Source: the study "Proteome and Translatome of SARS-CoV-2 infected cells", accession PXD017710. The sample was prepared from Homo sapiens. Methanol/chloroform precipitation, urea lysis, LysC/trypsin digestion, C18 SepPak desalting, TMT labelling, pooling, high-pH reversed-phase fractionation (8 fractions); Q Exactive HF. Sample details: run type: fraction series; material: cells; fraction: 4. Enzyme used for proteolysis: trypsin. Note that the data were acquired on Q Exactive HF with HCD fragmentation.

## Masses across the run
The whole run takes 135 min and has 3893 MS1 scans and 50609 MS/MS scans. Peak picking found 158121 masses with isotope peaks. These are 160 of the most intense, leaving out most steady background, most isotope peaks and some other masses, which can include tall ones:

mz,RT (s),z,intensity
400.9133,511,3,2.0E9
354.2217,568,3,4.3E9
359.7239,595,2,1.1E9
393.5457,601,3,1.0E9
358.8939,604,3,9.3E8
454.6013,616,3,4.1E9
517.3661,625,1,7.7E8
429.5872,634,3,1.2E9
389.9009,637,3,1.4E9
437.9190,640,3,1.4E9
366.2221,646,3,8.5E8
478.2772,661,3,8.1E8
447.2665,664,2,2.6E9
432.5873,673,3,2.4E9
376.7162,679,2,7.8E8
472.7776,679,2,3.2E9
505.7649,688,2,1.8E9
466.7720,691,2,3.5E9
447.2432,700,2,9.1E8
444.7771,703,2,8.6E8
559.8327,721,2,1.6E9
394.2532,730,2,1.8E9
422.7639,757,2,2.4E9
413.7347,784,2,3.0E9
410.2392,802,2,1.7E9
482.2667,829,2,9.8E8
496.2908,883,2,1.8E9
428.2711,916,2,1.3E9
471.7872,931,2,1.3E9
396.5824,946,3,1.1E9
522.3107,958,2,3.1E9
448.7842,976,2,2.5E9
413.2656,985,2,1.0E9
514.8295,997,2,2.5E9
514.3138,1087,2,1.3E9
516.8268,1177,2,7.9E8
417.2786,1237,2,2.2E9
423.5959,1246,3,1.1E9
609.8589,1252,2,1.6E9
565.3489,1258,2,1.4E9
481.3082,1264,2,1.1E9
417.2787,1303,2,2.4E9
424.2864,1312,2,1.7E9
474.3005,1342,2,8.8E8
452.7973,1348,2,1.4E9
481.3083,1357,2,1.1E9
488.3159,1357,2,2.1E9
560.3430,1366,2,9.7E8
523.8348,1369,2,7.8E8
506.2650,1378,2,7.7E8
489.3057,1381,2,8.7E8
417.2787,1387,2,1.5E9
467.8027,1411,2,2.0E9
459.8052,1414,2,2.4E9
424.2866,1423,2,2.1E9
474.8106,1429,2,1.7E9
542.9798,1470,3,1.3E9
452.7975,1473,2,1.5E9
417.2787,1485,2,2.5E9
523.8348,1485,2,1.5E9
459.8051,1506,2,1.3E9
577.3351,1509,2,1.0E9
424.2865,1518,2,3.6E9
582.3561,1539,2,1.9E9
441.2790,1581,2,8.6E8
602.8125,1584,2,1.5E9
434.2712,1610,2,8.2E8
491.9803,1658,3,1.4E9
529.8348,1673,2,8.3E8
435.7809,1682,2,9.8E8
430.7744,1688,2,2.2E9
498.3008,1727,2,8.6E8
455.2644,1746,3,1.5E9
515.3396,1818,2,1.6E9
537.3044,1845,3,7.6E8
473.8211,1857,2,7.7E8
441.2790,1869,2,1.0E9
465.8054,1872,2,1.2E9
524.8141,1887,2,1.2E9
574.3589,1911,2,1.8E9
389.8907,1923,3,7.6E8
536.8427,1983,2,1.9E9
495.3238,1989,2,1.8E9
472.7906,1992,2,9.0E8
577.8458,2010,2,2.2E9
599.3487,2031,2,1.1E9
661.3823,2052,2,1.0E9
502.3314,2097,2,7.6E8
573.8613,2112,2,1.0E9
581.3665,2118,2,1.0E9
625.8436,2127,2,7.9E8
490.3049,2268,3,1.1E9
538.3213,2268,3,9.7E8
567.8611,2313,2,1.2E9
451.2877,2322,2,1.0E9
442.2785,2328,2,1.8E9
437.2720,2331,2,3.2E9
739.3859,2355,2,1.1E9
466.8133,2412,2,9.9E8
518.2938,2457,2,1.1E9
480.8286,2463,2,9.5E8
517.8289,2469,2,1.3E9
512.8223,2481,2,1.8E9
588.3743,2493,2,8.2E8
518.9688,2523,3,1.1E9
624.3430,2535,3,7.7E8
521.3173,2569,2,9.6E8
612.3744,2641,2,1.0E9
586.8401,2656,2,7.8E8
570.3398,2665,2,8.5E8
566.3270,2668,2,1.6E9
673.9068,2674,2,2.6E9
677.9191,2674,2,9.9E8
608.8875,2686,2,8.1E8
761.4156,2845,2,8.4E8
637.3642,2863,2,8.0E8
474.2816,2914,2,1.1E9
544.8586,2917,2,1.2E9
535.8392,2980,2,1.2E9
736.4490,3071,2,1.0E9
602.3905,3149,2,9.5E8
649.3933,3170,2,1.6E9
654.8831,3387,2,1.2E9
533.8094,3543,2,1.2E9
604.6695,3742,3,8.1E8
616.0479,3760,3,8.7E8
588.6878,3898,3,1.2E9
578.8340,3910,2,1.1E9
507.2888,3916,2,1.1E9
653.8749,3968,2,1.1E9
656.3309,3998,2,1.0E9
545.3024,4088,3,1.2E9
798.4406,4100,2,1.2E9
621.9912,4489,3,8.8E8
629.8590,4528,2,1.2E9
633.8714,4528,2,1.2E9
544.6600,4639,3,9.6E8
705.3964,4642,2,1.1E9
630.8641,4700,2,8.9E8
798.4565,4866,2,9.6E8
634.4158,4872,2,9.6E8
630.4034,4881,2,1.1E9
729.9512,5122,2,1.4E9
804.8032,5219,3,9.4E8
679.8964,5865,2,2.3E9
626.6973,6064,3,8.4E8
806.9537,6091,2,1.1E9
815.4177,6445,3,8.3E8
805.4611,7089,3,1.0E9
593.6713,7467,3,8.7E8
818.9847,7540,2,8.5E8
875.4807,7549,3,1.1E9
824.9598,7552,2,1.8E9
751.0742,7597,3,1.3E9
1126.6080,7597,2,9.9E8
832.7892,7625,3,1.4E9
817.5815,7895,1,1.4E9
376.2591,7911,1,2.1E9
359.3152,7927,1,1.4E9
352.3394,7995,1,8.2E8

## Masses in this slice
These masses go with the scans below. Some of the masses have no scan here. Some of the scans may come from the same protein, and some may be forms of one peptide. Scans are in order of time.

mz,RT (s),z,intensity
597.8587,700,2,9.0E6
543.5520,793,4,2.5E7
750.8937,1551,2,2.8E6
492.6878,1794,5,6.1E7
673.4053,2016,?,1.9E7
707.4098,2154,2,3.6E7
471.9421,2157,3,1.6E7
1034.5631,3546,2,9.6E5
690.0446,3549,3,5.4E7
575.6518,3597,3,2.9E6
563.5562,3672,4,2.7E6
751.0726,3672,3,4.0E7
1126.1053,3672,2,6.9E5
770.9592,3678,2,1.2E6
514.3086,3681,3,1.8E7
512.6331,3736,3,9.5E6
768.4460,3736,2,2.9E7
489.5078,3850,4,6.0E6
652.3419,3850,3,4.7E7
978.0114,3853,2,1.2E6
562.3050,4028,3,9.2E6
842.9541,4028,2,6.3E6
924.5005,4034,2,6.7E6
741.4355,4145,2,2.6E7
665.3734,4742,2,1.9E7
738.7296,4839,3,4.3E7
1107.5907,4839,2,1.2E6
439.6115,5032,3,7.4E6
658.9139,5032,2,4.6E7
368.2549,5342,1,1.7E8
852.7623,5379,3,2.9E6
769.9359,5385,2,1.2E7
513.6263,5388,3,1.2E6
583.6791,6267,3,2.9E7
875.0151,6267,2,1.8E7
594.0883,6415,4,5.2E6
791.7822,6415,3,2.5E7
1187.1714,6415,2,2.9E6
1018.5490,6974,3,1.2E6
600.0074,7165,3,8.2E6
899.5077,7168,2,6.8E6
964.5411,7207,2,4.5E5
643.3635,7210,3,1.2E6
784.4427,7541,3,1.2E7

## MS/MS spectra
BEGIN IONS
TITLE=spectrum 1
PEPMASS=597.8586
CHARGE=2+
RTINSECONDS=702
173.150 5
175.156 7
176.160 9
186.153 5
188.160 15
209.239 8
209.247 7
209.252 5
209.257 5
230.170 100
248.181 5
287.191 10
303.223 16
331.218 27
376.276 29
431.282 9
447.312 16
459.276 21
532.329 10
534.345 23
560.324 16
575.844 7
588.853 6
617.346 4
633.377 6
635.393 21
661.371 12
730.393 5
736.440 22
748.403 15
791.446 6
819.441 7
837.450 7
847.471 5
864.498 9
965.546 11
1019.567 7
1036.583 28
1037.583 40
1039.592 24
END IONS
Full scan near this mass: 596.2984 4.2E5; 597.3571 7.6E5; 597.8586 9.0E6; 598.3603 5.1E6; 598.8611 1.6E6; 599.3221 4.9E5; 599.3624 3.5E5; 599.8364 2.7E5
Annotated peaks: y1 at 376.276, y2 at 447.312, y3 at 534.345, y4 at 635.393, y5 at 736.440, y6 at 864.498, b1 at 331.218, b2 at 459.276, b3 at 560.324, b4 at 661.371, b5 at 748.403, b6 at 819.441, y6-NH3 at 847.471, b5-H2O at 730.393, a1 at 303.223, a2 at 431.282, a3 at 532.329, a4 at 633.377, a6 at 791.446, p-H2O 2+ at 588.853, intact tag at 230.170
Suggested sequence: [+229.1629]-TQTTSAK[+229.1629] (0.99)
Protein: Exosome complex component RRP45 (EXOSC9, Q06265)

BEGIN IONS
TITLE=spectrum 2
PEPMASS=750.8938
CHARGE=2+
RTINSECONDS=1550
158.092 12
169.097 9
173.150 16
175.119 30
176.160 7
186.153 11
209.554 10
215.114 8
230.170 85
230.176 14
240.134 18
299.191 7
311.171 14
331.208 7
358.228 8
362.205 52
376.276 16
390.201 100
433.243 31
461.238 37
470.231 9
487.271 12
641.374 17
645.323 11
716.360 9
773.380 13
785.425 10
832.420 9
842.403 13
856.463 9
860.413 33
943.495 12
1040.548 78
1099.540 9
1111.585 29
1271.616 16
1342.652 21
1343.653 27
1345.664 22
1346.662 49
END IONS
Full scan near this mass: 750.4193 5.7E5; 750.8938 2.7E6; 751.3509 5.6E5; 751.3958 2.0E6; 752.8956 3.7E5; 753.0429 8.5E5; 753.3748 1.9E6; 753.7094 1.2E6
Annotated peaks: y1 at 175.119, y3 at 331.208, y7 at 641.374, y9 at 785.425, y10 at 856.463, y11 at 943.495, y12 at 1040.548, y13 at 1111.585, b1 at 390.201, b2 at 461.238, b4 at 645.323, b5 at 716.360, b6 at 773.380, b7 at 860.413, b10 at 1099.540, y1-NH3 at 158.092, y2-NH3 at 215.114, b7-H2O at 842.403, a1 at 362.205, a2 at 433.243, a7 at 832.420, int(AP) at 169.097, int(PAA) at 240.134, int(PAAA) at 311.171, intact tag at 230.170
Suggested sequence: [+229.1629]-C[+57.0215]APSAGSPAAAVGR (0.99)
Protein: 7SK snRNA methylphosphate capping enzyme (MEPCE, Q7L2J0)

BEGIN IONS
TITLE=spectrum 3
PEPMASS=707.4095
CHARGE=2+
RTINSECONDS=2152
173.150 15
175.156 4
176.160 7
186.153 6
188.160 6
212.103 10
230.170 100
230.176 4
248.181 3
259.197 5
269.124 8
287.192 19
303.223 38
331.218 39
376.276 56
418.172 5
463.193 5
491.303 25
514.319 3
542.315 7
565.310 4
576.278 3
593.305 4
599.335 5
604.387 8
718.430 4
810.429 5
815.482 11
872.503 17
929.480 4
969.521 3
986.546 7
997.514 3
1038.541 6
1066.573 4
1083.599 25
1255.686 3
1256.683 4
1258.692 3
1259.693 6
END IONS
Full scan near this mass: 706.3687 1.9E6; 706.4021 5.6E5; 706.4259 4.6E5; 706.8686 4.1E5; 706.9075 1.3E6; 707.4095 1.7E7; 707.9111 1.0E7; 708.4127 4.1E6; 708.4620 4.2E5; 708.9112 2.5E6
Annotated peaks: y1 at 376.276, y2 at 491.303, y3 at 604.387, y4 at 718.430, y5 at 815.482, y6 at 872.503, y7 at 986.546, y8 at 1083.599, b1 at 331.218, b3 at 542.315, b4 at 599.335, b6 at 810.429, b8 at 1038.541, y7-NH3 at 969.521, y8-NH3 at 1066.573, a1 at 303.223, a3 at 514.319, int(PN) at 212.103, int(PNG) at 269.124, int(PNGPNI) at 593.305, intact tag at 230.170
Suggested sequence: [+229.1629]-TPNGPNIDK[+229.1629] (0.99)
Protein: Heat shock protein 105 kDa (HSPH1, Q92598)

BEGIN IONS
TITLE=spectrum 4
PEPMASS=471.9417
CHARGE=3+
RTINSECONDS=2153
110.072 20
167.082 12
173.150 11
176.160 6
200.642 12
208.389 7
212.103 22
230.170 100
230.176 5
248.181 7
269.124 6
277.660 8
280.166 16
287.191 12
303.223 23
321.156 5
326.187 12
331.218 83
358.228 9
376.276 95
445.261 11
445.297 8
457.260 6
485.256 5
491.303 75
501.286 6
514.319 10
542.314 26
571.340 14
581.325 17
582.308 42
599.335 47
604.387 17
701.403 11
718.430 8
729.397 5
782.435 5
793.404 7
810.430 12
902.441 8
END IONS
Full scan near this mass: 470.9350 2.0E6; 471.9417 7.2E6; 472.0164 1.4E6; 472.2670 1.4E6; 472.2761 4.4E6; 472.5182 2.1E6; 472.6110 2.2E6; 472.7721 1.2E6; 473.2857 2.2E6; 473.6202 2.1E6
The same neutral mass as scan 3, at another charge and at about the same time. Shared peaks include that scan's b1, b3, b4, b6, y1, y2, y3 and y4.
Annotated peaks: y1 at 376.276, y2 at 491.303, y3 at 604.387, y4 at 718.430, b1 at 331.218, b3 at 542.314, b4 at 599.335, b6 at 810.430, y4-NH3 at 701.403, b4-H2O at 581.325, b4-NH3 at 582.308, b6-NH3 at 793.404, a1 at 303.223, a3 at 514.319, a4 at 571.340, a6 at 782.435, int(PN) at 212.103, int(PNG) at 269.124, intact tag at 230.170
Suggested sequence: [+229.1629]-TPNGPNIDK[+229.1629] (0.99)
Protein: Heat shock protein 105 kDa (HSPH1, Q92598)

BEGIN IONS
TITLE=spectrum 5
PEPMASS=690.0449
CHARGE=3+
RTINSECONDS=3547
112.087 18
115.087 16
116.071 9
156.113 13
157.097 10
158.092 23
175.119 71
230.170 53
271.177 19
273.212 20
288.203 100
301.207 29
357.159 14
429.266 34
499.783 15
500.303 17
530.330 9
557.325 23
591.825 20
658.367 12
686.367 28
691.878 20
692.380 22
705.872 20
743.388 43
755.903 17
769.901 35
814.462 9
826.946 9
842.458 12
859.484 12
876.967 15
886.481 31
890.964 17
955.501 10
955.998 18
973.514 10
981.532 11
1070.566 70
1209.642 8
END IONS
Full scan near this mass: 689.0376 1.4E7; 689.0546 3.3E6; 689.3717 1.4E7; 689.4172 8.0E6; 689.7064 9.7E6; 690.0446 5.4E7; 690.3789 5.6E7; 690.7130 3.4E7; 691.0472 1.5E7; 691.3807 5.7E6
Annotated peaks: y1 at 175.119, y2 at 288.203, y4 at 530.330, y7 at 886.481, y8 at 973.514, y9 at 1070.566, y12 2+ at 691.878, b1 at 301.207, b2 at 429.266, b3 at 500.303, b4 at 557.325, b5 at 686.367, b6 at 743.388, b7 at 842.458, b8 2+ at 499.783, b10 2+ at 591.825, b12 2+ at 705.872, b13 2+ at 769.901, b15 2+ at 890.964, y1-NH3 at 158.092, y2-NH3 at 271.177, y8-H2O at 955.501, y10-NH3 at 1209.642, b8-NH3 at 981.532, a1 at 273.212, a5 at 658.367, a7 at 814.462, int(GV) at 157.097, int(PMQ) at 357.159, imm R-NH3 at 112.087, intact tag at 230.170, y12 2+ iso1 at 692.380
Suggested sequence: [+229.1629]-AQAGEGVRPSPMQLELR (0.99)
Protein: Pyridoxal kinase (PDXK, O00764)

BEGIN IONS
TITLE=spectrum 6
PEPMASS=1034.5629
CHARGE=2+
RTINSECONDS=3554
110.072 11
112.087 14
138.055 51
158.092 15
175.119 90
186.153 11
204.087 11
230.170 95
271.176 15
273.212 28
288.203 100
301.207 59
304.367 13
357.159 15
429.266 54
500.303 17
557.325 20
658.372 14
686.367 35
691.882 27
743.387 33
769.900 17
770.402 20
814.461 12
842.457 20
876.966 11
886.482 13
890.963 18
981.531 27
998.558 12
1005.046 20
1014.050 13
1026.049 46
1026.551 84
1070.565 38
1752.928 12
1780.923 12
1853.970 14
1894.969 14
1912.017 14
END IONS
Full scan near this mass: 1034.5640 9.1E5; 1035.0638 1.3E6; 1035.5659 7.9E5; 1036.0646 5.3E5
The same neutral mass as scan 5, in a different charge state and at about the same time. The peaks in common include scan 5's b7, b13 2+, b15 2+, y1, y2, y7, y9 and y12 2+.
Annotated peaks: y1 at 175.119, y2 at 288.203, y7 at 886.482, y9 at 1070.565, y12 2+ at 691.882, b1 at 301.207, b2 at 429.266, b3 at 500.303, b4 at 557.325, b5 at 686.367, b6 at 743.387, b7 at 842.457, b8 at 998.558, b13 2+ at 769.900, b15 at 1780.923, b15 2+ at 890.963, y1-NH3 at 158.092, y2-NH3 at 271.176, b8-NH3 at 981.531, a1 at 273.212, a5 at 658.372, a7 at 814.461, a15 at 1752.928, p-NH3 2+ at 1026.049, int(PMQ) at 357.159, imm R-NH3 at 112.087, intact tag at 230.170, b13 2+ iso1 at 770.402, p-NH3 2+ iso1 at 1026.551
Suggested sequence: [+229.1629]-AQAGEGVRPSPMQLELR (0.99)
Protein: Pyridoxal kinase (PDXK, O00764)

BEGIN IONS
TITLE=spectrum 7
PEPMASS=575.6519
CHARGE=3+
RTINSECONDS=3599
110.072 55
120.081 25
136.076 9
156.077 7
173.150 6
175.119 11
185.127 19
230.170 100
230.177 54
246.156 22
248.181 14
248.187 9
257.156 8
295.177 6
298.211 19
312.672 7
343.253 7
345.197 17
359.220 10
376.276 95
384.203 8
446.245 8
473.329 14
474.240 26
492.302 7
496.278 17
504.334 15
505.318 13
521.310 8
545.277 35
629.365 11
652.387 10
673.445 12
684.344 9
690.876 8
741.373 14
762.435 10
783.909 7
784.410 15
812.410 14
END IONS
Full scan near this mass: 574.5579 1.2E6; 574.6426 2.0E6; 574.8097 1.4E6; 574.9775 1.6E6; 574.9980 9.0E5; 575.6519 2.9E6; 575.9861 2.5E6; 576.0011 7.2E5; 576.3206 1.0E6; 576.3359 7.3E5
Annotated peaks: y1 at 376.276, y2 at 505.318, y3 at 652.387, y9 2+ at 690.876, b1 at 345.197, b2 at 474.240, b3 at 545.277, y4-H2O at 762.435, a2 at 446.245, imm F at 120.081, intact tag at 230.170
Suggested sequence: [+229.1629]-DEAPFRQFEK[+229.1629] (0.99)
Protein: Microsomal triglyceride transfer protein large subunit (MTTP, P55157)

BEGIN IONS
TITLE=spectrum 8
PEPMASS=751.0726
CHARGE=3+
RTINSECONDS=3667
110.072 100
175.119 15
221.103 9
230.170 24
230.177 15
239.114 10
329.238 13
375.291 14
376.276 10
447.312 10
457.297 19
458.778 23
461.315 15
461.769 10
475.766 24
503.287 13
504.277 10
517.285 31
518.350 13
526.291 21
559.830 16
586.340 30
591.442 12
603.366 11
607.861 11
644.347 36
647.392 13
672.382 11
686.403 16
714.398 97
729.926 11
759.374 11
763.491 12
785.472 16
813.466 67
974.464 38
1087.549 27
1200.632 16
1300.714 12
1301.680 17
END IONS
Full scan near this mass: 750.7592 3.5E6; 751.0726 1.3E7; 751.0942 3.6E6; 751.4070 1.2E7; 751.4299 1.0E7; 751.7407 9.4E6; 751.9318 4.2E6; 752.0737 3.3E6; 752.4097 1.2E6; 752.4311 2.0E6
Annotated peaks: y1 at 175.119, y6 at 644.347, y7 at 759.374, y9 at 974.464, y10 at 1087.549, y11 at 1200.632, y12 at 1301.680, b1 at 329.238, b2 at 457.297, b3 at 586.340, b4 at 714.398, b5 at 813.466, b6 2+ at 475.766, b7 2+ at 526.291, b7-H2O 2+ at 517.285, a4 at 686.403, a5 at 785.472, int(HT-H2O) at 221.103, int(HT) at 239.114, imm H at 110.072, intact tag at 230.170
Suggested sequence: [+229.1629]-VQEQVHTLLSQDQAQAAR (0.99)
Protein: Cytoskeleton-associated protein 4 (CKAP4, Q07065)

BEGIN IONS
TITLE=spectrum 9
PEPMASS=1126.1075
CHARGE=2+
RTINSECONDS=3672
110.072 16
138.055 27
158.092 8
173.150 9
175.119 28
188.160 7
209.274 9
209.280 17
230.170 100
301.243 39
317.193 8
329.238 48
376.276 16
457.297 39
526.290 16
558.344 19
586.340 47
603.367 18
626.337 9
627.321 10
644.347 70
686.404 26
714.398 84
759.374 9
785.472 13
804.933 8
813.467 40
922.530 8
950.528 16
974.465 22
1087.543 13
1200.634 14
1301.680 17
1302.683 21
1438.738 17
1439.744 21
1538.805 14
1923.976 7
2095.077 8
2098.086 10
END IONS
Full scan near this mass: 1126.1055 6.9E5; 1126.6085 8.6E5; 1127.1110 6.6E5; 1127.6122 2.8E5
The same neutral mass as scan 8, at another charge and at about the same time. Recurring here: that scan's b5, y1, y6, y7, y9, y10, y11 and y12.
Annotated peaks: y1 at 175.119, y3 at 317.193, y6 at 644.347, y7 at 759.374, y9 at 974.465, y10 at 1087.543, y11 at 1200.634, y12 at 1301.680, y13 at 1438.738, b1 at 329.238, b2 at 457.297, b3 at 586.340, b4 at 714.398, b5 at 813.467, b6 at 950.528, y1-NH3 at 158.092, y6-NH3 at 627.321, a1 at 301.243, a3 at 558.344, a4 at 686.404, a5 at 785.472, a6 at 922.530, imm H at 110.072, intact tag at 230.170, y12 iso1 at 1302.683, y13 iso1 at 1439.744
Suggested sequence: [+229.1629]-VQEQVHTLLSQDQAQAAR (0.99)
Protein: Cytoskeleton-associated protein 4 (CKAP4, Q07065)

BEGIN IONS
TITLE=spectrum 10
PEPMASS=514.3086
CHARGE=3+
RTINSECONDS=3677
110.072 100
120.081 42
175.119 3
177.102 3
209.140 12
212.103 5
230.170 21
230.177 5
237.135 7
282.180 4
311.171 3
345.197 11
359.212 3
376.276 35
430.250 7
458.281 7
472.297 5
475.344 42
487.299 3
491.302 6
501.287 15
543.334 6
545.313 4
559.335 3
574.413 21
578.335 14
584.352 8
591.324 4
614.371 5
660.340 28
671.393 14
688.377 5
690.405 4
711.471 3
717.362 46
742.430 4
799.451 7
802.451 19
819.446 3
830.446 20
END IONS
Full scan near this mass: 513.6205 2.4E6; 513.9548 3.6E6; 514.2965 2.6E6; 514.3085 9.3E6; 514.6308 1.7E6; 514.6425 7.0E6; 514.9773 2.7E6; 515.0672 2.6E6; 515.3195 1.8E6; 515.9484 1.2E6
Annotated peaks: y1 at 376.276, y2 at 475.344, y3 at 574.413, y4 at 711.471, b1 at 345.197, b2 at 458.281, b3 at 545.313, b4 at 660.340, b5 at 717.362, b6 at 830.446, a6 at 802.451, int(HV-CO) at 209.140, int(HV) at 237.135, imm H at 110.072, intact tag at 230.170
Suggested sequence: [+229.1629]-DLSDGIHVVK[+229.1629] (0.99)
Protein: Cytoskeleton-associated protein 4 (CKAP4, Q07065)

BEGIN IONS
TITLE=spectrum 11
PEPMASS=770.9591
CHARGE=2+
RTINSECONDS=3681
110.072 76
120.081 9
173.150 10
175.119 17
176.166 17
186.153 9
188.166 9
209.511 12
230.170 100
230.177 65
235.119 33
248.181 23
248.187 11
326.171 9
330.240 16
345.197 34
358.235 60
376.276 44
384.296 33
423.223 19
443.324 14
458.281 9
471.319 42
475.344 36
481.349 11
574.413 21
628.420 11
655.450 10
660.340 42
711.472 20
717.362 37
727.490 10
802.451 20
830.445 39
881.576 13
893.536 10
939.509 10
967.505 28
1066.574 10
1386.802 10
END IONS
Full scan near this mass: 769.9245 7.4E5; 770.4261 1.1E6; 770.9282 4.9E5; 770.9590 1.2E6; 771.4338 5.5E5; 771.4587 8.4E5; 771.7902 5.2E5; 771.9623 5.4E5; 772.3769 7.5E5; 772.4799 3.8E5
Same neutral mass as scan 10, at another charge and at about the same time. The peaks in common include scan 10's b2, b4, b5, b6, y1, y2, y3 and y4.
Annotated peaks: y1 at 376.276, y2 at 475.344, y3 at 574.413, y4 at 711.472, y6 at 881.576, b1 at 345.197, b2 at 458.281, b4 at 660.340, b5 at 717.362, b6 at 830.445, b7 at 967.505, b8 at 1066.574, a6 at 802.451, a7 at 939.509, imm H at 110.072, intact tag at 230.170
Suggested sequence: [+229.1629]-DLSDGIHVVK[+229.1629] (0.99)
Protein: Cytoskeleton-associated protein 4 (CKAP4, Q07065)

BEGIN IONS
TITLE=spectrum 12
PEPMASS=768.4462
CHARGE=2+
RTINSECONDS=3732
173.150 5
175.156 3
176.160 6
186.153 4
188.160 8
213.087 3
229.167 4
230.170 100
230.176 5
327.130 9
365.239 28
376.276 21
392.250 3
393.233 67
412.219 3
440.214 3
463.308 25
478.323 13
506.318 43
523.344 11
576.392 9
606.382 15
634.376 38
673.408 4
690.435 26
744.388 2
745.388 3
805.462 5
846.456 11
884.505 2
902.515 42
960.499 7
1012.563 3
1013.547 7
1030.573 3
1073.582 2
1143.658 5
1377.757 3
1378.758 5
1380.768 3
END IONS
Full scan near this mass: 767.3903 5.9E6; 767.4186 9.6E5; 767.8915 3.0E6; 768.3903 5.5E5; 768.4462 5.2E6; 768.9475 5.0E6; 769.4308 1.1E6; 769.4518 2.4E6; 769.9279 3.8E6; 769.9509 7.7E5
Annotated peaks: y1 at 376.276, y2 at 463.308, y3 at 576.392, y4 at 690.435, y5 at 805.462, y6 at 902.515, y7 at 1030.573, y8 at 1143.658, b1 at 393.233, b2 at 506.318, b3 at 634.376, b5 at 846.456, b6 at 960.499, b7 at 1073.582, y4-NH3 at 673.408, y6-H2O at 884.505, y7-H2O at 1012.563, y7-NH3 at 1013.547, a1 at 365.239, a2 at 478.323, a3 at 606.382, int(PD) at 213.087, int(PDN) at 327.130, int(PDNL) at 440.214, intact tag at 230.170
Suggested sequence: [+229.1629]-YLQPDNLSK[+229.1629] (0.99)
Protein: Microsomal triglyceride transfer protein large subunit (MTTP, P55157)

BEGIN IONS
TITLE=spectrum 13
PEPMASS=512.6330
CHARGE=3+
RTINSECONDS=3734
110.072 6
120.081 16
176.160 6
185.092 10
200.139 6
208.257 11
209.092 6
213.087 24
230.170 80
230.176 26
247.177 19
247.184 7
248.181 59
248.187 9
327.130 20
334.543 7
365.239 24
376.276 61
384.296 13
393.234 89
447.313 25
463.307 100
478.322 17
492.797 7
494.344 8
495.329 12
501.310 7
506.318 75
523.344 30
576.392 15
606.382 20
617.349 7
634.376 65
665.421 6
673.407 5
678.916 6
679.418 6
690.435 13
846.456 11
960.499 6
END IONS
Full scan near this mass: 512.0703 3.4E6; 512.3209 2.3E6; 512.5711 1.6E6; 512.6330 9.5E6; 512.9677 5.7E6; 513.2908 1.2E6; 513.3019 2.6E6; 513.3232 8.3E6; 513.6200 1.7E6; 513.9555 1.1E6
The same neutral mass as scan 12, in a different charge state and at about the same time. Recurring here: scan 12's b2, b3, b5, b6, y1, y2, y3 and y4.
Annotated peaks: y1 at 376.276, y2 at 463.307, y3 at 576.392, y4 at 690.435, b1 at 393.234, b2 at 506.318, b3 at 634.376, b5 at 846.456, b6 at 960.499, y4-NH3 at 673.407, b3-NH3 at 617.349, a1 at 365.239, a2 at 478.322, a3 at 606.382, int(PD-CO) at 185.092, int(PD) at 213.087, int(PDN) at 327.130, intact tag at 230.170
Suggested sequence: [+229.1629]-YLQPDNLSK[+229.1629] (0.99)
Protein: Microsomal triglyceride transfer protein large subunit (MTTP, P55157)

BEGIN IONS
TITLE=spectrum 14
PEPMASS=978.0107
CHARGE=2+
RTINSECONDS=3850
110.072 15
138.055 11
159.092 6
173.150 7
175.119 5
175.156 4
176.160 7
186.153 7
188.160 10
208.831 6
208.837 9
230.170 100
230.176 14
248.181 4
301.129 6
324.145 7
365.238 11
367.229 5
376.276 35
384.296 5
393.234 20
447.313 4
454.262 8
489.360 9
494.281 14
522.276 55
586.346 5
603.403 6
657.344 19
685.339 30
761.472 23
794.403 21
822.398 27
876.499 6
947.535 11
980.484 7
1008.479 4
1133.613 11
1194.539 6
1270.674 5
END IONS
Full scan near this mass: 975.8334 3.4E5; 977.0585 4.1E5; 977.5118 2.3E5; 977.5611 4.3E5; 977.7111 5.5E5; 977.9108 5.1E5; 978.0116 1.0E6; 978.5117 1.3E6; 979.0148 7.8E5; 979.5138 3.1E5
Annotated peaks: y1 at 376.276, y2 at 489.360, y3 at 603.403, y5 at 761.472, y6 at 876.499, y7 at 947.535, y8 at 1133.613, y9 at 1270.674, b1 at 393.234, b2 at 522.276, b3 at 685.339, b4 at 822.398, b5 at 1008.479, b7 at 1194.539, a1 at 365.238, a2 at 494.281, a3 at 657.344, a4 at 794.403, a5 at 980.484, int(YH) at 301.129, int(HW) at 324.145, imm H at 110.072, imm W at 159.092, intact tag at 230.170
Suggested sequence: [+229.1629]-YEYHWADGTNIK[+229.1629] (0.99)
Protein: MOB kinase activator 1A (MOB1A, Q9H8S9) (or a close relative)

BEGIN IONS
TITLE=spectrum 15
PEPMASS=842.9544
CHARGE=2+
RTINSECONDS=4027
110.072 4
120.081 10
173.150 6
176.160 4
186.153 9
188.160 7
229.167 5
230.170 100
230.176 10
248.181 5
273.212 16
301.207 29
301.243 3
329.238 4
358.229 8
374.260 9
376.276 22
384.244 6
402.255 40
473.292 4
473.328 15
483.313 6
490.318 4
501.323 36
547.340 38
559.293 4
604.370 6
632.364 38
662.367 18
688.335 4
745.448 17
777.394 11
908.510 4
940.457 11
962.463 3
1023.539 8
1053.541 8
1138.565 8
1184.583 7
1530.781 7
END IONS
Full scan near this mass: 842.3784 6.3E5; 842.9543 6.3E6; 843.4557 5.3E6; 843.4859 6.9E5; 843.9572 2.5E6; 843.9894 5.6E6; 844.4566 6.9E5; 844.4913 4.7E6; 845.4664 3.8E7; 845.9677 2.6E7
Annotated peaks: y1 at 376.276, y2 at 490.318, y3 at 547.340, y4 at 662.367, y5 at 777.394, y6 at 940.457, y7 at 1053.541, y8 at 1184.583, b1 at 301.207, b2 at 402.255, b3 at 501.323, b4 at 632.364, b5 at 745.448, b6 at 908.510, b7 at 1023.539, b8 at 1138.565, y2-NH3 at 473.292, b2-H2O at 384.244, b3-H2O at 483.313, a1 at 273.212, a2 at 374.260, a3 at 473.328, a4 at 604.370, intact tag at 230.170
Suggested sequence: [+229.1629]-ATVMLYDDGNK[+229.1629] (0.99)
Protein: Vasodilator-stimulated phosphoprotein (VASP, P50552)

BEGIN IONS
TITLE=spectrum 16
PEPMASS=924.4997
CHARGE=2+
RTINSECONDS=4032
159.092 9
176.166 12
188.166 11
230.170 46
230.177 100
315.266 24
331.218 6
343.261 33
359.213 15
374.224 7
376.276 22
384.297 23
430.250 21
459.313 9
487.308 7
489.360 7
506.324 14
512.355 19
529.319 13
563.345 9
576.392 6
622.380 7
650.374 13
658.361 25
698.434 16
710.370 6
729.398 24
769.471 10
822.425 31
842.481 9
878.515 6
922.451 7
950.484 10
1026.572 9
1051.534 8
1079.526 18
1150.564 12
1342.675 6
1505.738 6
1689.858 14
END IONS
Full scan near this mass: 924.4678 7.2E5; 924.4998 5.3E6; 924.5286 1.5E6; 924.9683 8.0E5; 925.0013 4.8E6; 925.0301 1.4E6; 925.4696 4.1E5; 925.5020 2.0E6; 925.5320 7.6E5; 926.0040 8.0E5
Annotated peaks: nothing assigned
Suggested sequence: no confident match
A peptide near this m/z would explain some peaks: [+229.1629]-EAVEAIQNSTSIK[+229.1629]/2 at m/z 924.53, with y1 at 376.276, b2 at 430.250, y2 at 489.360, b3 at 529.319, y3 at 576.392, b4 at 658.361, b5 at 729.398, b6 at 842.481, y6 at 878.515

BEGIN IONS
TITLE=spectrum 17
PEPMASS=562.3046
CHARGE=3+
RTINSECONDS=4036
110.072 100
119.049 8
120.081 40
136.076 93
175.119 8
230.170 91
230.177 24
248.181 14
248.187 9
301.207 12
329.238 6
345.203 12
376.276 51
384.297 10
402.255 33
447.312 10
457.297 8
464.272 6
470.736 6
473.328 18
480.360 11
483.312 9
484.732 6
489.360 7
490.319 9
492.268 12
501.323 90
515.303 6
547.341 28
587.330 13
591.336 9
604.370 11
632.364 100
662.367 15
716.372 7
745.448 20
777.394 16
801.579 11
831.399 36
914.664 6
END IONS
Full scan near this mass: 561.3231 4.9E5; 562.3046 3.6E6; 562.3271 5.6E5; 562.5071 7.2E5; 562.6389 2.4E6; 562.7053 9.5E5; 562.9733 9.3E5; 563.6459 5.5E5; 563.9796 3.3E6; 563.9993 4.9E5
The same neutral mass as scan 15, in a different charge state and at about the same time. Recurring here: scan 15's b3, b4, b5, y1, y2, y3, y4 and y5.
Annotated peaks: y1 at 376.276, y2 at 490.319, y3 at 547.341, y4 at 662.367, y5 at 777.394, y6 2+ at 470.736, b1 at 301.207, b2 at 402.255, b3 at 501.323, b4 at 632.364, b5 at 745.448, b3-H2O at 483.312, a3 at 473.328, a4 at 604.370, imm Y at 136.076, intact tag at 230.170
Suggested sequence: [+229.1629]-ATVMLYDDGNK[+229.1629] (0.99)
Protein: Vasodilator-stimulated phosphoprotein (VASP, P50552)

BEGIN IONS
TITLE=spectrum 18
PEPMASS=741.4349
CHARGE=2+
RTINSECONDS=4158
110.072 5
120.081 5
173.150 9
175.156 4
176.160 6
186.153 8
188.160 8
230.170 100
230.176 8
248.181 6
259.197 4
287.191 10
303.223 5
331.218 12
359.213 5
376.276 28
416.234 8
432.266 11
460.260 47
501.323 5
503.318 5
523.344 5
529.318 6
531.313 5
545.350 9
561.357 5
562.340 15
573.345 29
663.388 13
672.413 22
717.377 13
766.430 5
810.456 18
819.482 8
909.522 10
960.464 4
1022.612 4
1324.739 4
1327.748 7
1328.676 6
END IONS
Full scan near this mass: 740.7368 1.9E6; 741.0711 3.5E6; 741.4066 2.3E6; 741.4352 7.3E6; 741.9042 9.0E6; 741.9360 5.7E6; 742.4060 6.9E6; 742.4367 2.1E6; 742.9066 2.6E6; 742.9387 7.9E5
Annotated peaks: y1 at 376.276, y3 at 562.340, y4 at 663.388, y5 at 810.456, y6 at 909.522, y7 at 1022.612, b1 at 331.218, b2 at 460.260, b3 at 573.345, b4 at 672.413, b5 at 819.482, a1 at 303.223, a2 at 432.266, a3 at 545.350, imm F at 120.081, intact tag at 230.170
Suggested sequence: [+229.1629]-TEIVFTGEK[+229.1629] (0.99)
Protein: Vigilin (HDLBP, Q00341)
Further peaks fit a co-eluting peptide: [+229.1629]-GPFADENFK[+229.1629]/2 at m/z 741.90, with y2 at 523.344, b3 at 531.313, b5 at 717.377, y4 at 766.430, b7 at 960.464

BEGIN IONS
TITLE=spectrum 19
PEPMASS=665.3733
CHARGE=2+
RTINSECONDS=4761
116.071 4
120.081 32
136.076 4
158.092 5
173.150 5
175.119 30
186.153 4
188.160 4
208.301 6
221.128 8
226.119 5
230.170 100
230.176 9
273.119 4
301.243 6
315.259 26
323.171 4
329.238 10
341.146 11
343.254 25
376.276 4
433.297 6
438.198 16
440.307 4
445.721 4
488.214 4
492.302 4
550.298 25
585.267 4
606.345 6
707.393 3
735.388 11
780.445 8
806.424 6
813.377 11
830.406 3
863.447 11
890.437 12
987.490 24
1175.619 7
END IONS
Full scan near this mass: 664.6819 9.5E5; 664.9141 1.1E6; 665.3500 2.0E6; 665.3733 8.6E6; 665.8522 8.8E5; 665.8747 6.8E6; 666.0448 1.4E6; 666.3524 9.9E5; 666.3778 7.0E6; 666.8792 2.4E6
Annotated peaks: y1 at 175.119, y4 at 550.298, y7 at 890.437, y7 2+ at 445.721, y8 at 987.490, b1 at 343.254, b2 at 440.307, b5 at 780.445, y1-NH3 at 158.092, y2-NH3 at 273.119, a1 at 315.259, int(PQ) at 226.119, int(PPQ) at 323.171, int(PQD) at 341.146, int(PPQD) at 438.198, int(PQDF) at 488.214, int(PPQDF) at 585.267, imm F at 120.081, intact tag at 230.170
Suggested sequence: [+229.1629]-LPPQDFLDR (0.98)
Protein: Cytoskeleton-associated protein 4 (CKAP4, Q07065)

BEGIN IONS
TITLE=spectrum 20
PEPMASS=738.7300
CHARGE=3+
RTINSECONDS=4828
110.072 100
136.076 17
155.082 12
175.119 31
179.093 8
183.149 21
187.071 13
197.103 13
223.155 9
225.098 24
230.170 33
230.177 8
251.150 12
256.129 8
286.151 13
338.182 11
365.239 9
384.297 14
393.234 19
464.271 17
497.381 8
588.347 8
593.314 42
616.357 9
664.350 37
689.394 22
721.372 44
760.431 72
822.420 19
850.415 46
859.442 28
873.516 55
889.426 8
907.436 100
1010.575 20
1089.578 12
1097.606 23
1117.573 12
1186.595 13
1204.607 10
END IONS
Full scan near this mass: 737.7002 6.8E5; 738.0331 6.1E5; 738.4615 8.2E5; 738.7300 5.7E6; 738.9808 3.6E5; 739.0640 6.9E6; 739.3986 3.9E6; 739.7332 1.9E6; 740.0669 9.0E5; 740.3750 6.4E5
Annotated peaks: y1 at 175.119, y5 at 588.347, y6 at 689.394, y7 at 760.431, y8 at 873.516, y9 at 1010.575, y10 at 1097.606, b1 at 393.234, b2 at 464.271, b3 at 593.314, b4 at 664.350, b5 at 721.372, b6 at 850.415, b7 at 907.436, b9 at 1117.573, b10 at 1204.607, y2-NH3 at 286.151, b7-H2O at 889.426, b10-H2O at 1186.595, a1 at 365.239, a6 at 822.420, a9 at 1089.578, int(GP) at 155.082, int(GE) at 187.071, int(SH-CO) at 197.103, int(HL-CO) at 223.155, int(SH) at 225.098, int(HL) at 251.150, int(ISH) at 338.182, imm H at 110.072, imm Y at 136.076, intact tag at 230.170
Suggested sequence: [+229.1629]-YAEAGEGPISHLATTALQR (0.99)
Protein: Microsomal triglyceride transfer protein large subunit (MTTP, P55157)

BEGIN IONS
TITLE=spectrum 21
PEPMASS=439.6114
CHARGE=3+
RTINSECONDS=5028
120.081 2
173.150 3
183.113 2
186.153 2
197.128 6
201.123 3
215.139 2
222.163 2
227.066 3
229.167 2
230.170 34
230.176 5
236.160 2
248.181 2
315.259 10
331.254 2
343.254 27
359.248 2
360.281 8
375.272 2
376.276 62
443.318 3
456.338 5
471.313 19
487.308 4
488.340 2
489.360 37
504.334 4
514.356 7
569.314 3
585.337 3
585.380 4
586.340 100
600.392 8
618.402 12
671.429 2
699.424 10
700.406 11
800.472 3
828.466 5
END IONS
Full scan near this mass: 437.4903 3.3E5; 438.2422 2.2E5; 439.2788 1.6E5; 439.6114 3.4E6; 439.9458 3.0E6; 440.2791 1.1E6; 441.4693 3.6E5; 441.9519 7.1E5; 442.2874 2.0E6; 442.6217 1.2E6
Annotated peaks: y1 at 376.276, y2 at 489.360, y3 at 618.402, b1 at 343.254, b2 at 471.313, b3 at 586.340, b4 at 699.424, b5 at 828.466, y1-NH3 at 359.248, y3-H2O at 600.392, b3-NH3 at 569.314, a1 at 315.259, a2 at 443.318, a4 at 671.429, a5 at 800.472, intact tag at 230.170
Suggested sequence: [+229.1629]-LQDLELK[+229.1629] (0.95)
Protein: Vigilin (HDLBP, Q00341) (or a close relative)

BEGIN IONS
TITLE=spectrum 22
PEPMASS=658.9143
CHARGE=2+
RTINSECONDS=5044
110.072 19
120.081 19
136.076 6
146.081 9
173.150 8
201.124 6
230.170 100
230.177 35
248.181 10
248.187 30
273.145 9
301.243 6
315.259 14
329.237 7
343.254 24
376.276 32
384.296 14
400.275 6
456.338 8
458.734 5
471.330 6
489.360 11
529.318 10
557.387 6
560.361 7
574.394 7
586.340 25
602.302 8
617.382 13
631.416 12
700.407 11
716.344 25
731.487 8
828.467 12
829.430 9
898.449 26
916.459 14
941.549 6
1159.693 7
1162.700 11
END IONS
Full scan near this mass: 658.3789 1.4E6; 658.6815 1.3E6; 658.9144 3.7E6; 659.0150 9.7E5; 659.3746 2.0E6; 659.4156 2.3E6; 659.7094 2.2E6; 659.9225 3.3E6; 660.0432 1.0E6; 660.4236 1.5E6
The same neutral mass as scan 21, in a different charge state and at about the same time. The peaks in common include scan 21's b1, b3, b5, y1 and y2.
Annotated peaks: y1 at 376.276, y2 at 489.360, y4 at 731.487, b1 at 343.254, b3 at 586.340, b5 at 828.467, b6 at 941.549, a1 at 315.259, intact tag at 230.170
Suggested sequence: [+229.1629]-LQDLELK[+229.1629] (0.90)
Protein: Vigilin (HDLBP, Q00341) (or a close relative)

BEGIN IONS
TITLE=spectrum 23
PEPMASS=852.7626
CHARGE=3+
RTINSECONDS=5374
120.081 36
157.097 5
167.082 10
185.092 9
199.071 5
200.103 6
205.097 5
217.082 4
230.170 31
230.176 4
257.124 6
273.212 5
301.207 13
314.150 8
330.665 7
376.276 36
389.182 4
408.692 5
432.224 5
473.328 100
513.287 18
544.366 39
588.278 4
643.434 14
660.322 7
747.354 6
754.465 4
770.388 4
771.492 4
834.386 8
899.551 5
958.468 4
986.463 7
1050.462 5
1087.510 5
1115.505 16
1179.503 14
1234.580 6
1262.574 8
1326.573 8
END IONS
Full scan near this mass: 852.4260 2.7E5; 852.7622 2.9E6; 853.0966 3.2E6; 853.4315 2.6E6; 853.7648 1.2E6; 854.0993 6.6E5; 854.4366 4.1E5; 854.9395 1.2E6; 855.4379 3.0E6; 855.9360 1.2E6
Annotated peaks: y1 at 376.276, y2 at 473.328, y3 at 544.366, y4 at 643.434, y5 at 771.492, y7 at 899.551, b1 at 301.207, b3 at 513.287, b4 at 660.322, b5 at 747.354, b6 at 834.386, b8 at 1050.462, b9 at 1179.503, b10 at 1326.573, y5-NH3 at 754.465, b6-CH4SO at 770.388, b8-CH4SO at 986.463, b9-CH4SO at 1115.505, b10-CH4SO at 1262.574, a1 at 273.212, int(PS-CO) at 157.097, int(PS-H2O) at 167.082, int(PS) at 185.092, int(SE-H2O) at 199.071, int(AQ) at 200.103, int(FG) at 205.097, int(SE) at 217.082, int(GAQ) at 257.124, int(PSFG) at 389.182, int(PSFGAQ) at 588.278, imm F at 120.081, intact tag at 230.170
Suggested sequence: [+229.1629]-APDM[+15.9949]SSSEEFPSFGAQVAPK[+229.1629] (0.99)
Protein: Vigilin (HDLBP, Q00341)

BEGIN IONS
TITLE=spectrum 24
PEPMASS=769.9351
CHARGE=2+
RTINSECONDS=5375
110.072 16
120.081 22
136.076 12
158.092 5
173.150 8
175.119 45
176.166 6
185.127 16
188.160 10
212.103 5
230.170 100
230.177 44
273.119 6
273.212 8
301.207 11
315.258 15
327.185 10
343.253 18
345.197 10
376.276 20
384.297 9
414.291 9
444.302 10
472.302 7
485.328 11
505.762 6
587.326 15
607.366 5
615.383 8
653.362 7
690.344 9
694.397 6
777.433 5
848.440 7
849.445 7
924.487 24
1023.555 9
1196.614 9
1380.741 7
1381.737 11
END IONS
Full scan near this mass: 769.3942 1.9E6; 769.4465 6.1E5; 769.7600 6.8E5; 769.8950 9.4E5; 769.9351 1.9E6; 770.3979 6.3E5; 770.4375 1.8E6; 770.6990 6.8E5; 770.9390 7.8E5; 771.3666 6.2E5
Annotated peaks: y1 at 175.119, y5 at 615.383, y10 at 1196.614, b1 at 343.253, b2 at 444.302, b3 at 607.366, b4 at 694.397, b6 at 924.487, b7 at 1023.555, y1-NH3 at 158.092, y2-NH3 at 273.119, b5-H2O at 777.433, a1 at 315.258, imm Y at 136.076, intact tag at 230.170
Suggested sequence: [+229.1629]-LTYSTEVLLDR (0.99)
Protein: Microsomal triglyceride transfer protein large subunit (MTTP, P55157)

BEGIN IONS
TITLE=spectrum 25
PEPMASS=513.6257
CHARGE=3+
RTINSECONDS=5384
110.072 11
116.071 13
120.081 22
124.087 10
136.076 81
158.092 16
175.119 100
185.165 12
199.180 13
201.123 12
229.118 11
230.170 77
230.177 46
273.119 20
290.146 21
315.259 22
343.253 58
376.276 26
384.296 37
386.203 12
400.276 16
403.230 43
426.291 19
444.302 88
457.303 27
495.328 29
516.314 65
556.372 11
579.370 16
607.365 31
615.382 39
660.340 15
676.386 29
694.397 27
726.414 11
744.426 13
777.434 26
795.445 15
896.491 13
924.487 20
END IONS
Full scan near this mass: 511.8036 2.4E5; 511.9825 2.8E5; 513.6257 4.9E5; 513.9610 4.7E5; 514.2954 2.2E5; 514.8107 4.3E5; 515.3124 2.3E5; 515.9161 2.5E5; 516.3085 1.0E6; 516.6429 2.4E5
Same neutral mass as scan 24, in a different charge state and at about the same time. Recurring here: that scan's b1, b2, b3, b4, b6, y1 and y5.
Annotated peaks: y1 at 175.119, y2 at 290.146, y3 at 403.230, y4 at 516.314, y5 at 615.382, y6 at 744.426, b1 at 343.253, b2 at 444.302, b3 at 607.365, b4 at 694.397, b5 at 795.445, b6 at 924.487, y1-NH3 at 158.092, y2-NH3 at 273.119, y3-NH3 at 386.203, y6-H2O at 726.414, b2-H2O at 426.291, b4-H2O at 676.386, b5-H2O at 777.434, a1 at 315.259, a3 at 579.370, a6 at 896.491, int(EV-CO) at 201.123, int(EV) at 229.118, imm Y at 136.076, intact tag at 230.170
Suggested sequence: [+229.1629]-LTYSTEVLLDR (0.99)
Protein: Microsomal triglyceride transfer protein large subunit (MTTP, P55157)

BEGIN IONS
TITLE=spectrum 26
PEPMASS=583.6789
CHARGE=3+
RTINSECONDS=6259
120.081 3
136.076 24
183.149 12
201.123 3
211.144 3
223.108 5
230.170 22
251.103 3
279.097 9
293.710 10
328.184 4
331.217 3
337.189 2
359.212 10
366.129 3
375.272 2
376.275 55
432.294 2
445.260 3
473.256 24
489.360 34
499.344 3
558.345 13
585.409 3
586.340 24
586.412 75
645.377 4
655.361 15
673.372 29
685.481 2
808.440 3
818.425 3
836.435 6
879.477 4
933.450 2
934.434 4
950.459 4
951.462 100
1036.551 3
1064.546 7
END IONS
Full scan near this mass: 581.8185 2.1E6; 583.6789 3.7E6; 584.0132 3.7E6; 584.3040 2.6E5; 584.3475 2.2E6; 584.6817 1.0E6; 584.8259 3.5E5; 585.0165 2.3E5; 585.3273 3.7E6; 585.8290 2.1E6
Annotated peaks: y1 at 376.275, y2 at 489.360, y3 at 586.412, y3 2+ at 293.710, y4 at 685.481, b1 at 359.212, b2 at 473.256, b3 at 586.340, b4 at 673.372, b5 at 836.435, b6 at 951.462, b7 at 1064.546, b4-H2O at 655.361, b5-H2O at 818.425, b6-H2O at 933.450, b6-NH3 at 934.434, a1 at 331.217, a2 at 445.260, a3 at 558.345, a4 at 645.377, a5 at 808.440, a7 at 1036.551, int(PL-CO) at 183.149, int(LS) at 201.123, int(PL) at 211.144, int(SY-CO) at 223.108, int(SY) at 251.103, int(YD) at 279.097, int(DLV) at 328.184, int(SYD) at 366.129, imm Y at 136.076, intact tag at 230.170
Suggested sequence: [+229.1629]-ENLSYDLVPLK[+229.1629] (0.99)
Protein: Heat shock protein 105 kDa (HSPH1, Q92598)

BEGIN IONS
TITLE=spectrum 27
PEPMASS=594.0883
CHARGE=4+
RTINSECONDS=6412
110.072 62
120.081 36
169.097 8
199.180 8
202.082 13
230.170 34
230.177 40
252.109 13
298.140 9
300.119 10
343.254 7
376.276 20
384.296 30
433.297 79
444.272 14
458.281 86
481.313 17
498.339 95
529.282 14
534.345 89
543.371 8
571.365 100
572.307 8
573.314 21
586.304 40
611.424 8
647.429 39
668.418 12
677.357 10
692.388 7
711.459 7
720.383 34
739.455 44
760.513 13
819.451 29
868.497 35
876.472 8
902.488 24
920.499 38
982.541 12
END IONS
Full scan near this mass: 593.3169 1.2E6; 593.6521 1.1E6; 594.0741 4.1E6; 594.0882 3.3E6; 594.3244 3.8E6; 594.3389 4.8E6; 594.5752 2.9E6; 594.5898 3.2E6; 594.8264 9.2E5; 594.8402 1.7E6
Annotated peaks: y1 at 376.276, y2 at 433.297, y3 at 534.345, y4 at 647.429, y5 at 760.513, b1 at 343.254, b2 at 458.281, b3 at 571.365, b4 at 668.418, b5 at 739.455, b6 at 868.497, b7 at 982.541, a3 at 543.371, a5 at 711.459, int(PA) at 169.097, int(NS) at 202.082, int(PAE) at 298.140, intact tag at 230.170
Suggested sequence: [+229.1629]-IDLPAENSNSETIIITGK[+229.1629] (0.99)
Protein: Vigilin (HDLBP, Q00341)

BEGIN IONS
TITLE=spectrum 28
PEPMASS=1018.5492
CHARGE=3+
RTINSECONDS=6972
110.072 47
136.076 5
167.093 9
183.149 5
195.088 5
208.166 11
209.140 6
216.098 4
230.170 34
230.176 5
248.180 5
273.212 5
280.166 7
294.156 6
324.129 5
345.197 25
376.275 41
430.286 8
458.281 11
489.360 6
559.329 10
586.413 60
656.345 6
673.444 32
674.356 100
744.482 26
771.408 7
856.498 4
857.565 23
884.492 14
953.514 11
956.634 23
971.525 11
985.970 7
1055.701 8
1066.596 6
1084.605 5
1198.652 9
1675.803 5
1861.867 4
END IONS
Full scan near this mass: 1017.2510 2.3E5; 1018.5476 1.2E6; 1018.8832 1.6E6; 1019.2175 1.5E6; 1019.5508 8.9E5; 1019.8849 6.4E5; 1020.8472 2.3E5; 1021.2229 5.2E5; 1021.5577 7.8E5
Annotated peaks: y1 at 376.275, y2 at 489.360, y3 at 586.413, y4 at 673.444, y5 at 744.482, y6 at 857.565, y7 at 956.634, y8 at 1055.701, b1 at 345.197, b2 at 458.281, b3 at 559.329, b4 at 674.356, b5 at 771.408, b6 at 884.492, b7 at 971.525, b8 at 1084.605, b9 at 1198.652, b13 at 1675.803, b15 at 1861.867, b4-H2O at 656.345, b7-H2O at 953.514, b8-H2O at 1066.596, a2 at 430.286, a6 at 856.498, int(GH-CO) at 167.093, int(GH) at 195.088, int(NT) at 216.098, int(GHV) at 294.156, int(EGH) at 324.129, imm H at 110.072, intact tag at 230.170
Suggested sequence: [+229.1629]-DITDPLSLNTC[+57.0215]TDEGHVVLASPLK[+229.1629] (0.99)
Protein: 7SK snRNA methylphosphate capping enzyme (MEPCE, Q7L2J0)

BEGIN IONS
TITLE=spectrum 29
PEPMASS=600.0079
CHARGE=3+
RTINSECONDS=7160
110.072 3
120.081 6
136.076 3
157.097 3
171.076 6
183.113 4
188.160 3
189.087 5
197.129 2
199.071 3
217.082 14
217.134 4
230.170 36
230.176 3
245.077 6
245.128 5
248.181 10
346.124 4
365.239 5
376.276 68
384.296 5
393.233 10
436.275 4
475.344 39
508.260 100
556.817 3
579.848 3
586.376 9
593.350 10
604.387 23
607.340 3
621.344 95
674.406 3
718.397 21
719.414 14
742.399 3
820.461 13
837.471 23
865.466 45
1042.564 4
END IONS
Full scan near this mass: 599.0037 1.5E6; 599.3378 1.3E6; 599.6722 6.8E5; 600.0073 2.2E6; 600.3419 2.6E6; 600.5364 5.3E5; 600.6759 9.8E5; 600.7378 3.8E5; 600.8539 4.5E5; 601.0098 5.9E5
Annotated peaks: y1 at 376.276, y2 at 475.344, y3 at 604.387, y4 at 719.414, y5 at 820.461, b1 at 393.233, b2 at 508.260, b3 at 621.344, b4 at 718.397, b5 at 865.466, y3-H2O at 586.376, a1 at 365.239, a3 at 593.350, a5 at 837.471, int(TD-CO) at 189.087, int(TD-H2O) at 199.071, int(TD) at 217.082, int(PF-CO) at 217.134, int(DE) at 245.077, int(PF) at 245.128, int(TDE) at 346.124, imm F at 120.081, imm Y at 136.076, intact tag at 230.170
Suggested sequence: [+229.1629]-YDLPFITDEVK[+229.1629] (0.99)
Protein: Microsomal triglyceride transfer protein large subunit (MTTP, P55157)

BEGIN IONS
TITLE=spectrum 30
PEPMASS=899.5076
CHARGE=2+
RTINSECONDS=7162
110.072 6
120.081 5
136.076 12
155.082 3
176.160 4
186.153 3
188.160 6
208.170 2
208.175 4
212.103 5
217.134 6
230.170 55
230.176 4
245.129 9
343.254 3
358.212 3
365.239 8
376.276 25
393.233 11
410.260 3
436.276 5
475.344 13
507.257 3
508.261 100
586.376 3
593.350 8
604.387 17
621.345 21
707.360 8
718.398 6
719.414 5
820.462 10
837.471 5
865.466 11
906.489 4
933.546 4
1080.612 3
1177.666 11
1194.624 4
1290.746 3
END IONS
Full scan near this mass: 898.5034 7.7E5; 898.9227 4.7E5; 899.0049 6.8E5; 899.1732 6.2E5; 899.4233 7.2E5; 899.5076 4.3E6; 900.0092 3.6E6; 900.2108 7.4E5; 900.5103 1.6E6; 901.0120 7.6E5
Same neutral mass as scan 29, in a different charge state and at about the same time. Shared peaks include scan 29's b3, b4, b5, y1, y2, y3, y4 and y5.
Annotated peaks: y1 at 376.276, y2 at 475.344, y3 at 604.387, y4 at 719.414, y5 at 820.462, y6 at 933.546, y7 at 1080.612, y8 at 1177.666, y9 at 1290.746, b1 at 393.233, b2 at 508.261, b3 at 621.345, b4 at 718.398, b5 at 865.466, b8 at 1194.624, y3-H2O at 586.376, a1 at 365.239, a3 at 593.350, a5 at 837.471, int(PF-CO) at 217.134, int(PF) at 245.129, int(LPF) at 358.212, imm F at 120.081, imm Y at 136.076, intact tag at 230.170
Suggested sequence: [+229.1629]-YDLPFITDEVK[+229.1629] (0.99)
Protein: Microsomal triglyceride transfer protein large subunit (MTTP, P55157)

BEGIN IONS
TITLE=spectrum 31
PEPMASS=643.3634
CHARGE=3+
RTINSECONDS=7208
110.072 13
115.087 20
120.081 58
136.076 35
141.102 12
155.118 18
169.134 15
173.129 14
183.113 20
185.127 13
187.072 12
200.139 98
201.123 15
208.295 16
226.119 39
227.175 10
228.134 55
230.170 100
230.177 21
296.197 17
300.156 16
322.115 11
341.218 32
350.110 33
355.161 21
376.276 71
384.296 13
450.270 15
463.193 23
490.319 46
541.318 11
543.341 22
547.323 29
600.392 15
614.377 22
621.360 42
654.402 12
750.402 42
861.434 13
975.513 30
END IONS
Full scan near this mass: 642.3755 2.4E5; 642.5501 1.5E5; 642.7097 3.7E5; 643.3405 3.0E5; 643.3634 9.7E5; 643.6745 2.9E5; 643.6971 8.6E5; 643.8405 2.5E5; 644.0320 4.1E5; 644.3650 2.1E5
Annotated peaks: y1 at 376.276, y2 at 490.319, y3 at 621.360, y4 at 750.402, y6 at 975.513, b2 at 228.134, b3 at 341.218, y5-NH3 at 861.434, a2 at 200.139, int(IGE) at 300.156, int(PQE) at 355.161, intact tag at 230.170
Suggested sequence: NILLSIGELPQEMNK[+229.1629] (0.99)
Protein: Microsomal triglyceride transfer protein large subunit (MTTP, P55157)

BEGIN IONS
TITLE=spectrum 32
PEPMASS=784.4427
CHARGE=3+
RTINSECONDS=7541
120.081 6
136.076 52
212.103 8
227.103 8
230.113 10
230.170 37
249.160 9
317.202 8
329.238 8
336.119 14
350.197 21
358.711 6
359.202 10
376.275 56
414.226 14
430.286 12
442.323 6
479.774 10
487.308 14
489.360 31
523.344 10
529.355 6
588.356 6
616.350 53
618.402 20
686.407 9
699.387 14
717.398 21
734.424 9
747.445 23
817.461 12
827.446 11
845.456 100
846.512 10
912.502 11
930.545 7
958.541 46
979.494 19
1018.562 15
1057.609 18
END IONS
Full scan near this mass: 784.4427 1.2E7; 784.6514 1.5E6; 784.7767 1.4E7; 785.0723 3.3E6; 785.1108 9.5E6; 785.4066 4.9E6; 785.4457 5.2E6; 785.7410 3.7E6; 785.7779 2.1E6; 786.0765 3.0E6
Annotated peaks: y1 at 376.275, y2 at 489.360, y3 at 618.402, y4 at 747.445, y5 at 846.512, y7 at 1018.562, b1 at 317.202, b2 at 430.286, b3 at 487.308, b4 at 616.350, b5 at 717.398, b6 at 845.456, b7 at 958.541, b8 at 1057.609, b5-H2O at 699.387, b6-H2O at 827.446, a4 at 588.356, a6 at 817.461, a7 at 930.545, int(TQ-H2O) at 212.103, int(TQ) at 230.113, int(YGD) at 336.119, imm Y at 136.076, intact tag at 230.170
Suggested sequence: [+229.1629]-SLGETQLVLYGDVEELK[+229.1629] (0.99)
Protein: Cytoskeleton-associated protein 4 (CKAP4, Q07065)

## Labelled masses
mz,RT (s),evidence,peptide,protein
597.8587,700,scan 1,[+229.1629]-TQTTSAK[+229.1629],EXOSC9
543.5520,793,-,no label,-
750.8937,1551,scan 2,[+229.1629]-C[+57.0215]APSAGSPAAAVGR,MEPCE
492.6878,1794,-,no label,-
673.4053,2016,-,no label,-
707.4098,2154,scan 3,[+229.1629]-TPNGPNIDK[+229.1629],HSPH1
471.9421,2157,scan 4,[+229.1629]-TPNGPNIDK[+229.1629],HSPH1
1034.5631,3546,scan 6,[+229.1629]-AQAGEGVRPSPMQLELR,PDXK
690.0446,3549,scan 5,[+229.1629]-AQAGEGVRPSPMQLELR,PDXK
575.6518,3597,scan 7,[+229.1629]-DEAPFRQFEK[+229.1629],MTTP
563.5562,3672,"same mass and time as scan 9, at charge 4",[+229.1629]-VQEQVHTLLSQDQAQAAR,CKAP4
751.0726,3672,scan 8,[+229.1629]-VQEQVHTLLSQDQAQAAR,CKAP4
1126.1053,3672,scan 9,[+229.1629]-VQEQVHTLLSQDQAQAAR,CKAP4
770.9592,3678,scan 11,[+229.1629]-DLSDGIHVVK[+229.1629],CKAP4
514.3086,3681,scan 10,[+229.1629]-DLSDGIHVVK[+229.1629],CKAP4
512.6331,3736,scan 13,[+229.1629]-YLQPDNLSK[+229.1629],MTTP
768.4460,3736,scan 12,[+229.1629]-YLQPDNLSK[+229.1629],MTTP
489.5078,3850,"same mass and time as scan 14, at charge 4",[+229.1629]-YEYHWADGTNIK[+229.1629],MOB1A (or a close relative)
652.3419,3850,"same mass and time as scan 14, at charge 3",[+229.1629]-YEYHWADGTNIK[+229.1629],MOB1A (or a close relative)
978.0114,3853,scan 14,[+229.1629]-YEYHWADGTNIK[+229.1629],MOB1A (or a close relative)
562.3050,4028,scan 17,[+229.1629]-ATVMLYDDGNK[+229.1629],VASP
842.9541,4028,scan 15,[+229.1629]-ATVMLYDDGNK[+229.1629],VASP
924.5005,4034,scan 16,no label,-
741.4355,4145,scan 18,[+229.1629]-TEIVFTGEK[+229.1629],HDLBP
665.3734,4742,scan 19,[+229.1629]-LPPQDFLDR,CKAP4
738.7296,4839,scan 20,[+229.1629]-YAEAGEGPISHLATTALQR,MTTP
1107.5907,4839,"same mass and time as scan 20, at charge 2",[+229.1629]-YAEAGEGPISHLATTALQR,MTTP
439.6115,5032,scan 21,[+229.1629]-LQDLELK[+229.1629],HDLBP (or a close relative)
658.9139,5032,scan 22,[+229.1629]-LQDLELK[+229.1629],HDLBP (or a close relative)
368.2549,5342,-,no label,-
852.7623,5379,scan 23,[+229.1629]-APDM[+15.9949]SSSEEFPSFGAQVAPK[+229.1629],HDLBP
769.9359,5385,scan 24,[+229.1629]-LTYSTEVLLDR,MTTP
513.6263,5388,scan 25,[+229.1629]-LTYSTEVLLDR,MTTP
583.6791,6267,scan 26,[+229.1629]-ENLSYDLVPLK[+229.1629],HSPH1
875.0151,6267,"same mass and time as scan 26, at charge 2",[+229.1629]-ENLSYDLVPLK[+229.1629],HSPH1
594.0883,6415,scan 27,[+229.1629]-IDLPAENSNSETIIITGK[+229.1629],HDLBP
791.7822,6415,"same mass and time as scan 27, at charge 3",[+229.1629]-IDLPAENSNSETIIITGK[+229.1629],HDLBP
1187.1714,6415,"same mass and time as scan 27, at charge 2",[+229.1629]-IDLPAENSNSETIIITGK[+229.1629],HDLBP
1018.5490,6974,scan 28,[+229.1629]-DITDPLSLNTC[+57.0215]TDEGHVVLASPLK[+229.1629],MEPCE
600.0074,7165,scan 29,[+229.1629]-YDLPFITDEVK[+229.1629],MTTP
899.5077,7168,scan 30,[+229.1629]-YDLPFITDEVK[+229.1629],MTTP
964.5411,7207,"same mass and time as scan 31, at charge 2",NILLSIGELPQEMNK[+229.1629],MTTP
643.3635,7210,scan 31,NILLSIGELPQEMNK[+229.1629],MTTP
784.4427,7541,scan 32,[+229.1629]-SLGETQLVLYGDVEELK[+229.1629],CKAP4

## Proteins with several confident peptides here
- Scans 2 and 28: 2 peptides of 7SK snRNA methylphosphate capping enzyme (MEPCE, Q7L2J0). These scans cover residues 54-67 and 234-257 of its 689 residues.
- Scans 3, 4 and 26: 2 peptides of Heat shock protein 105 kDa (HSPH1, Q92598). These scans cover residues 85-95 and 815-823 of its 858 residues.
- Scans 7, 12, 13, 20, 24, 25, 29, 30 and 31: 6 peptides of Microsomal triglyceride transfer protein large subunit (MTTP, P55157). These scans cover residues 36-46, 314-322, 492-521, 559-573 and 833-842 of its 894 residues.
- Scans 8, 9, 10, 11, 19 and 32: 4 peptides of Cytoskeleton-associated protein 4 (CKAP4, Q07065). These scans cover residues 214-223, 474-490 and 506-532 of its 602 residues.
- Scans 18, 21, 22, 23 and 27: 4 peptides of Vigilin (HDLBP, Q00341). These scans cover residues 173-179, 266-274, 615-632 and 1241-1260 of its 1268 residues. 1 of the peptides could also come from a close relative.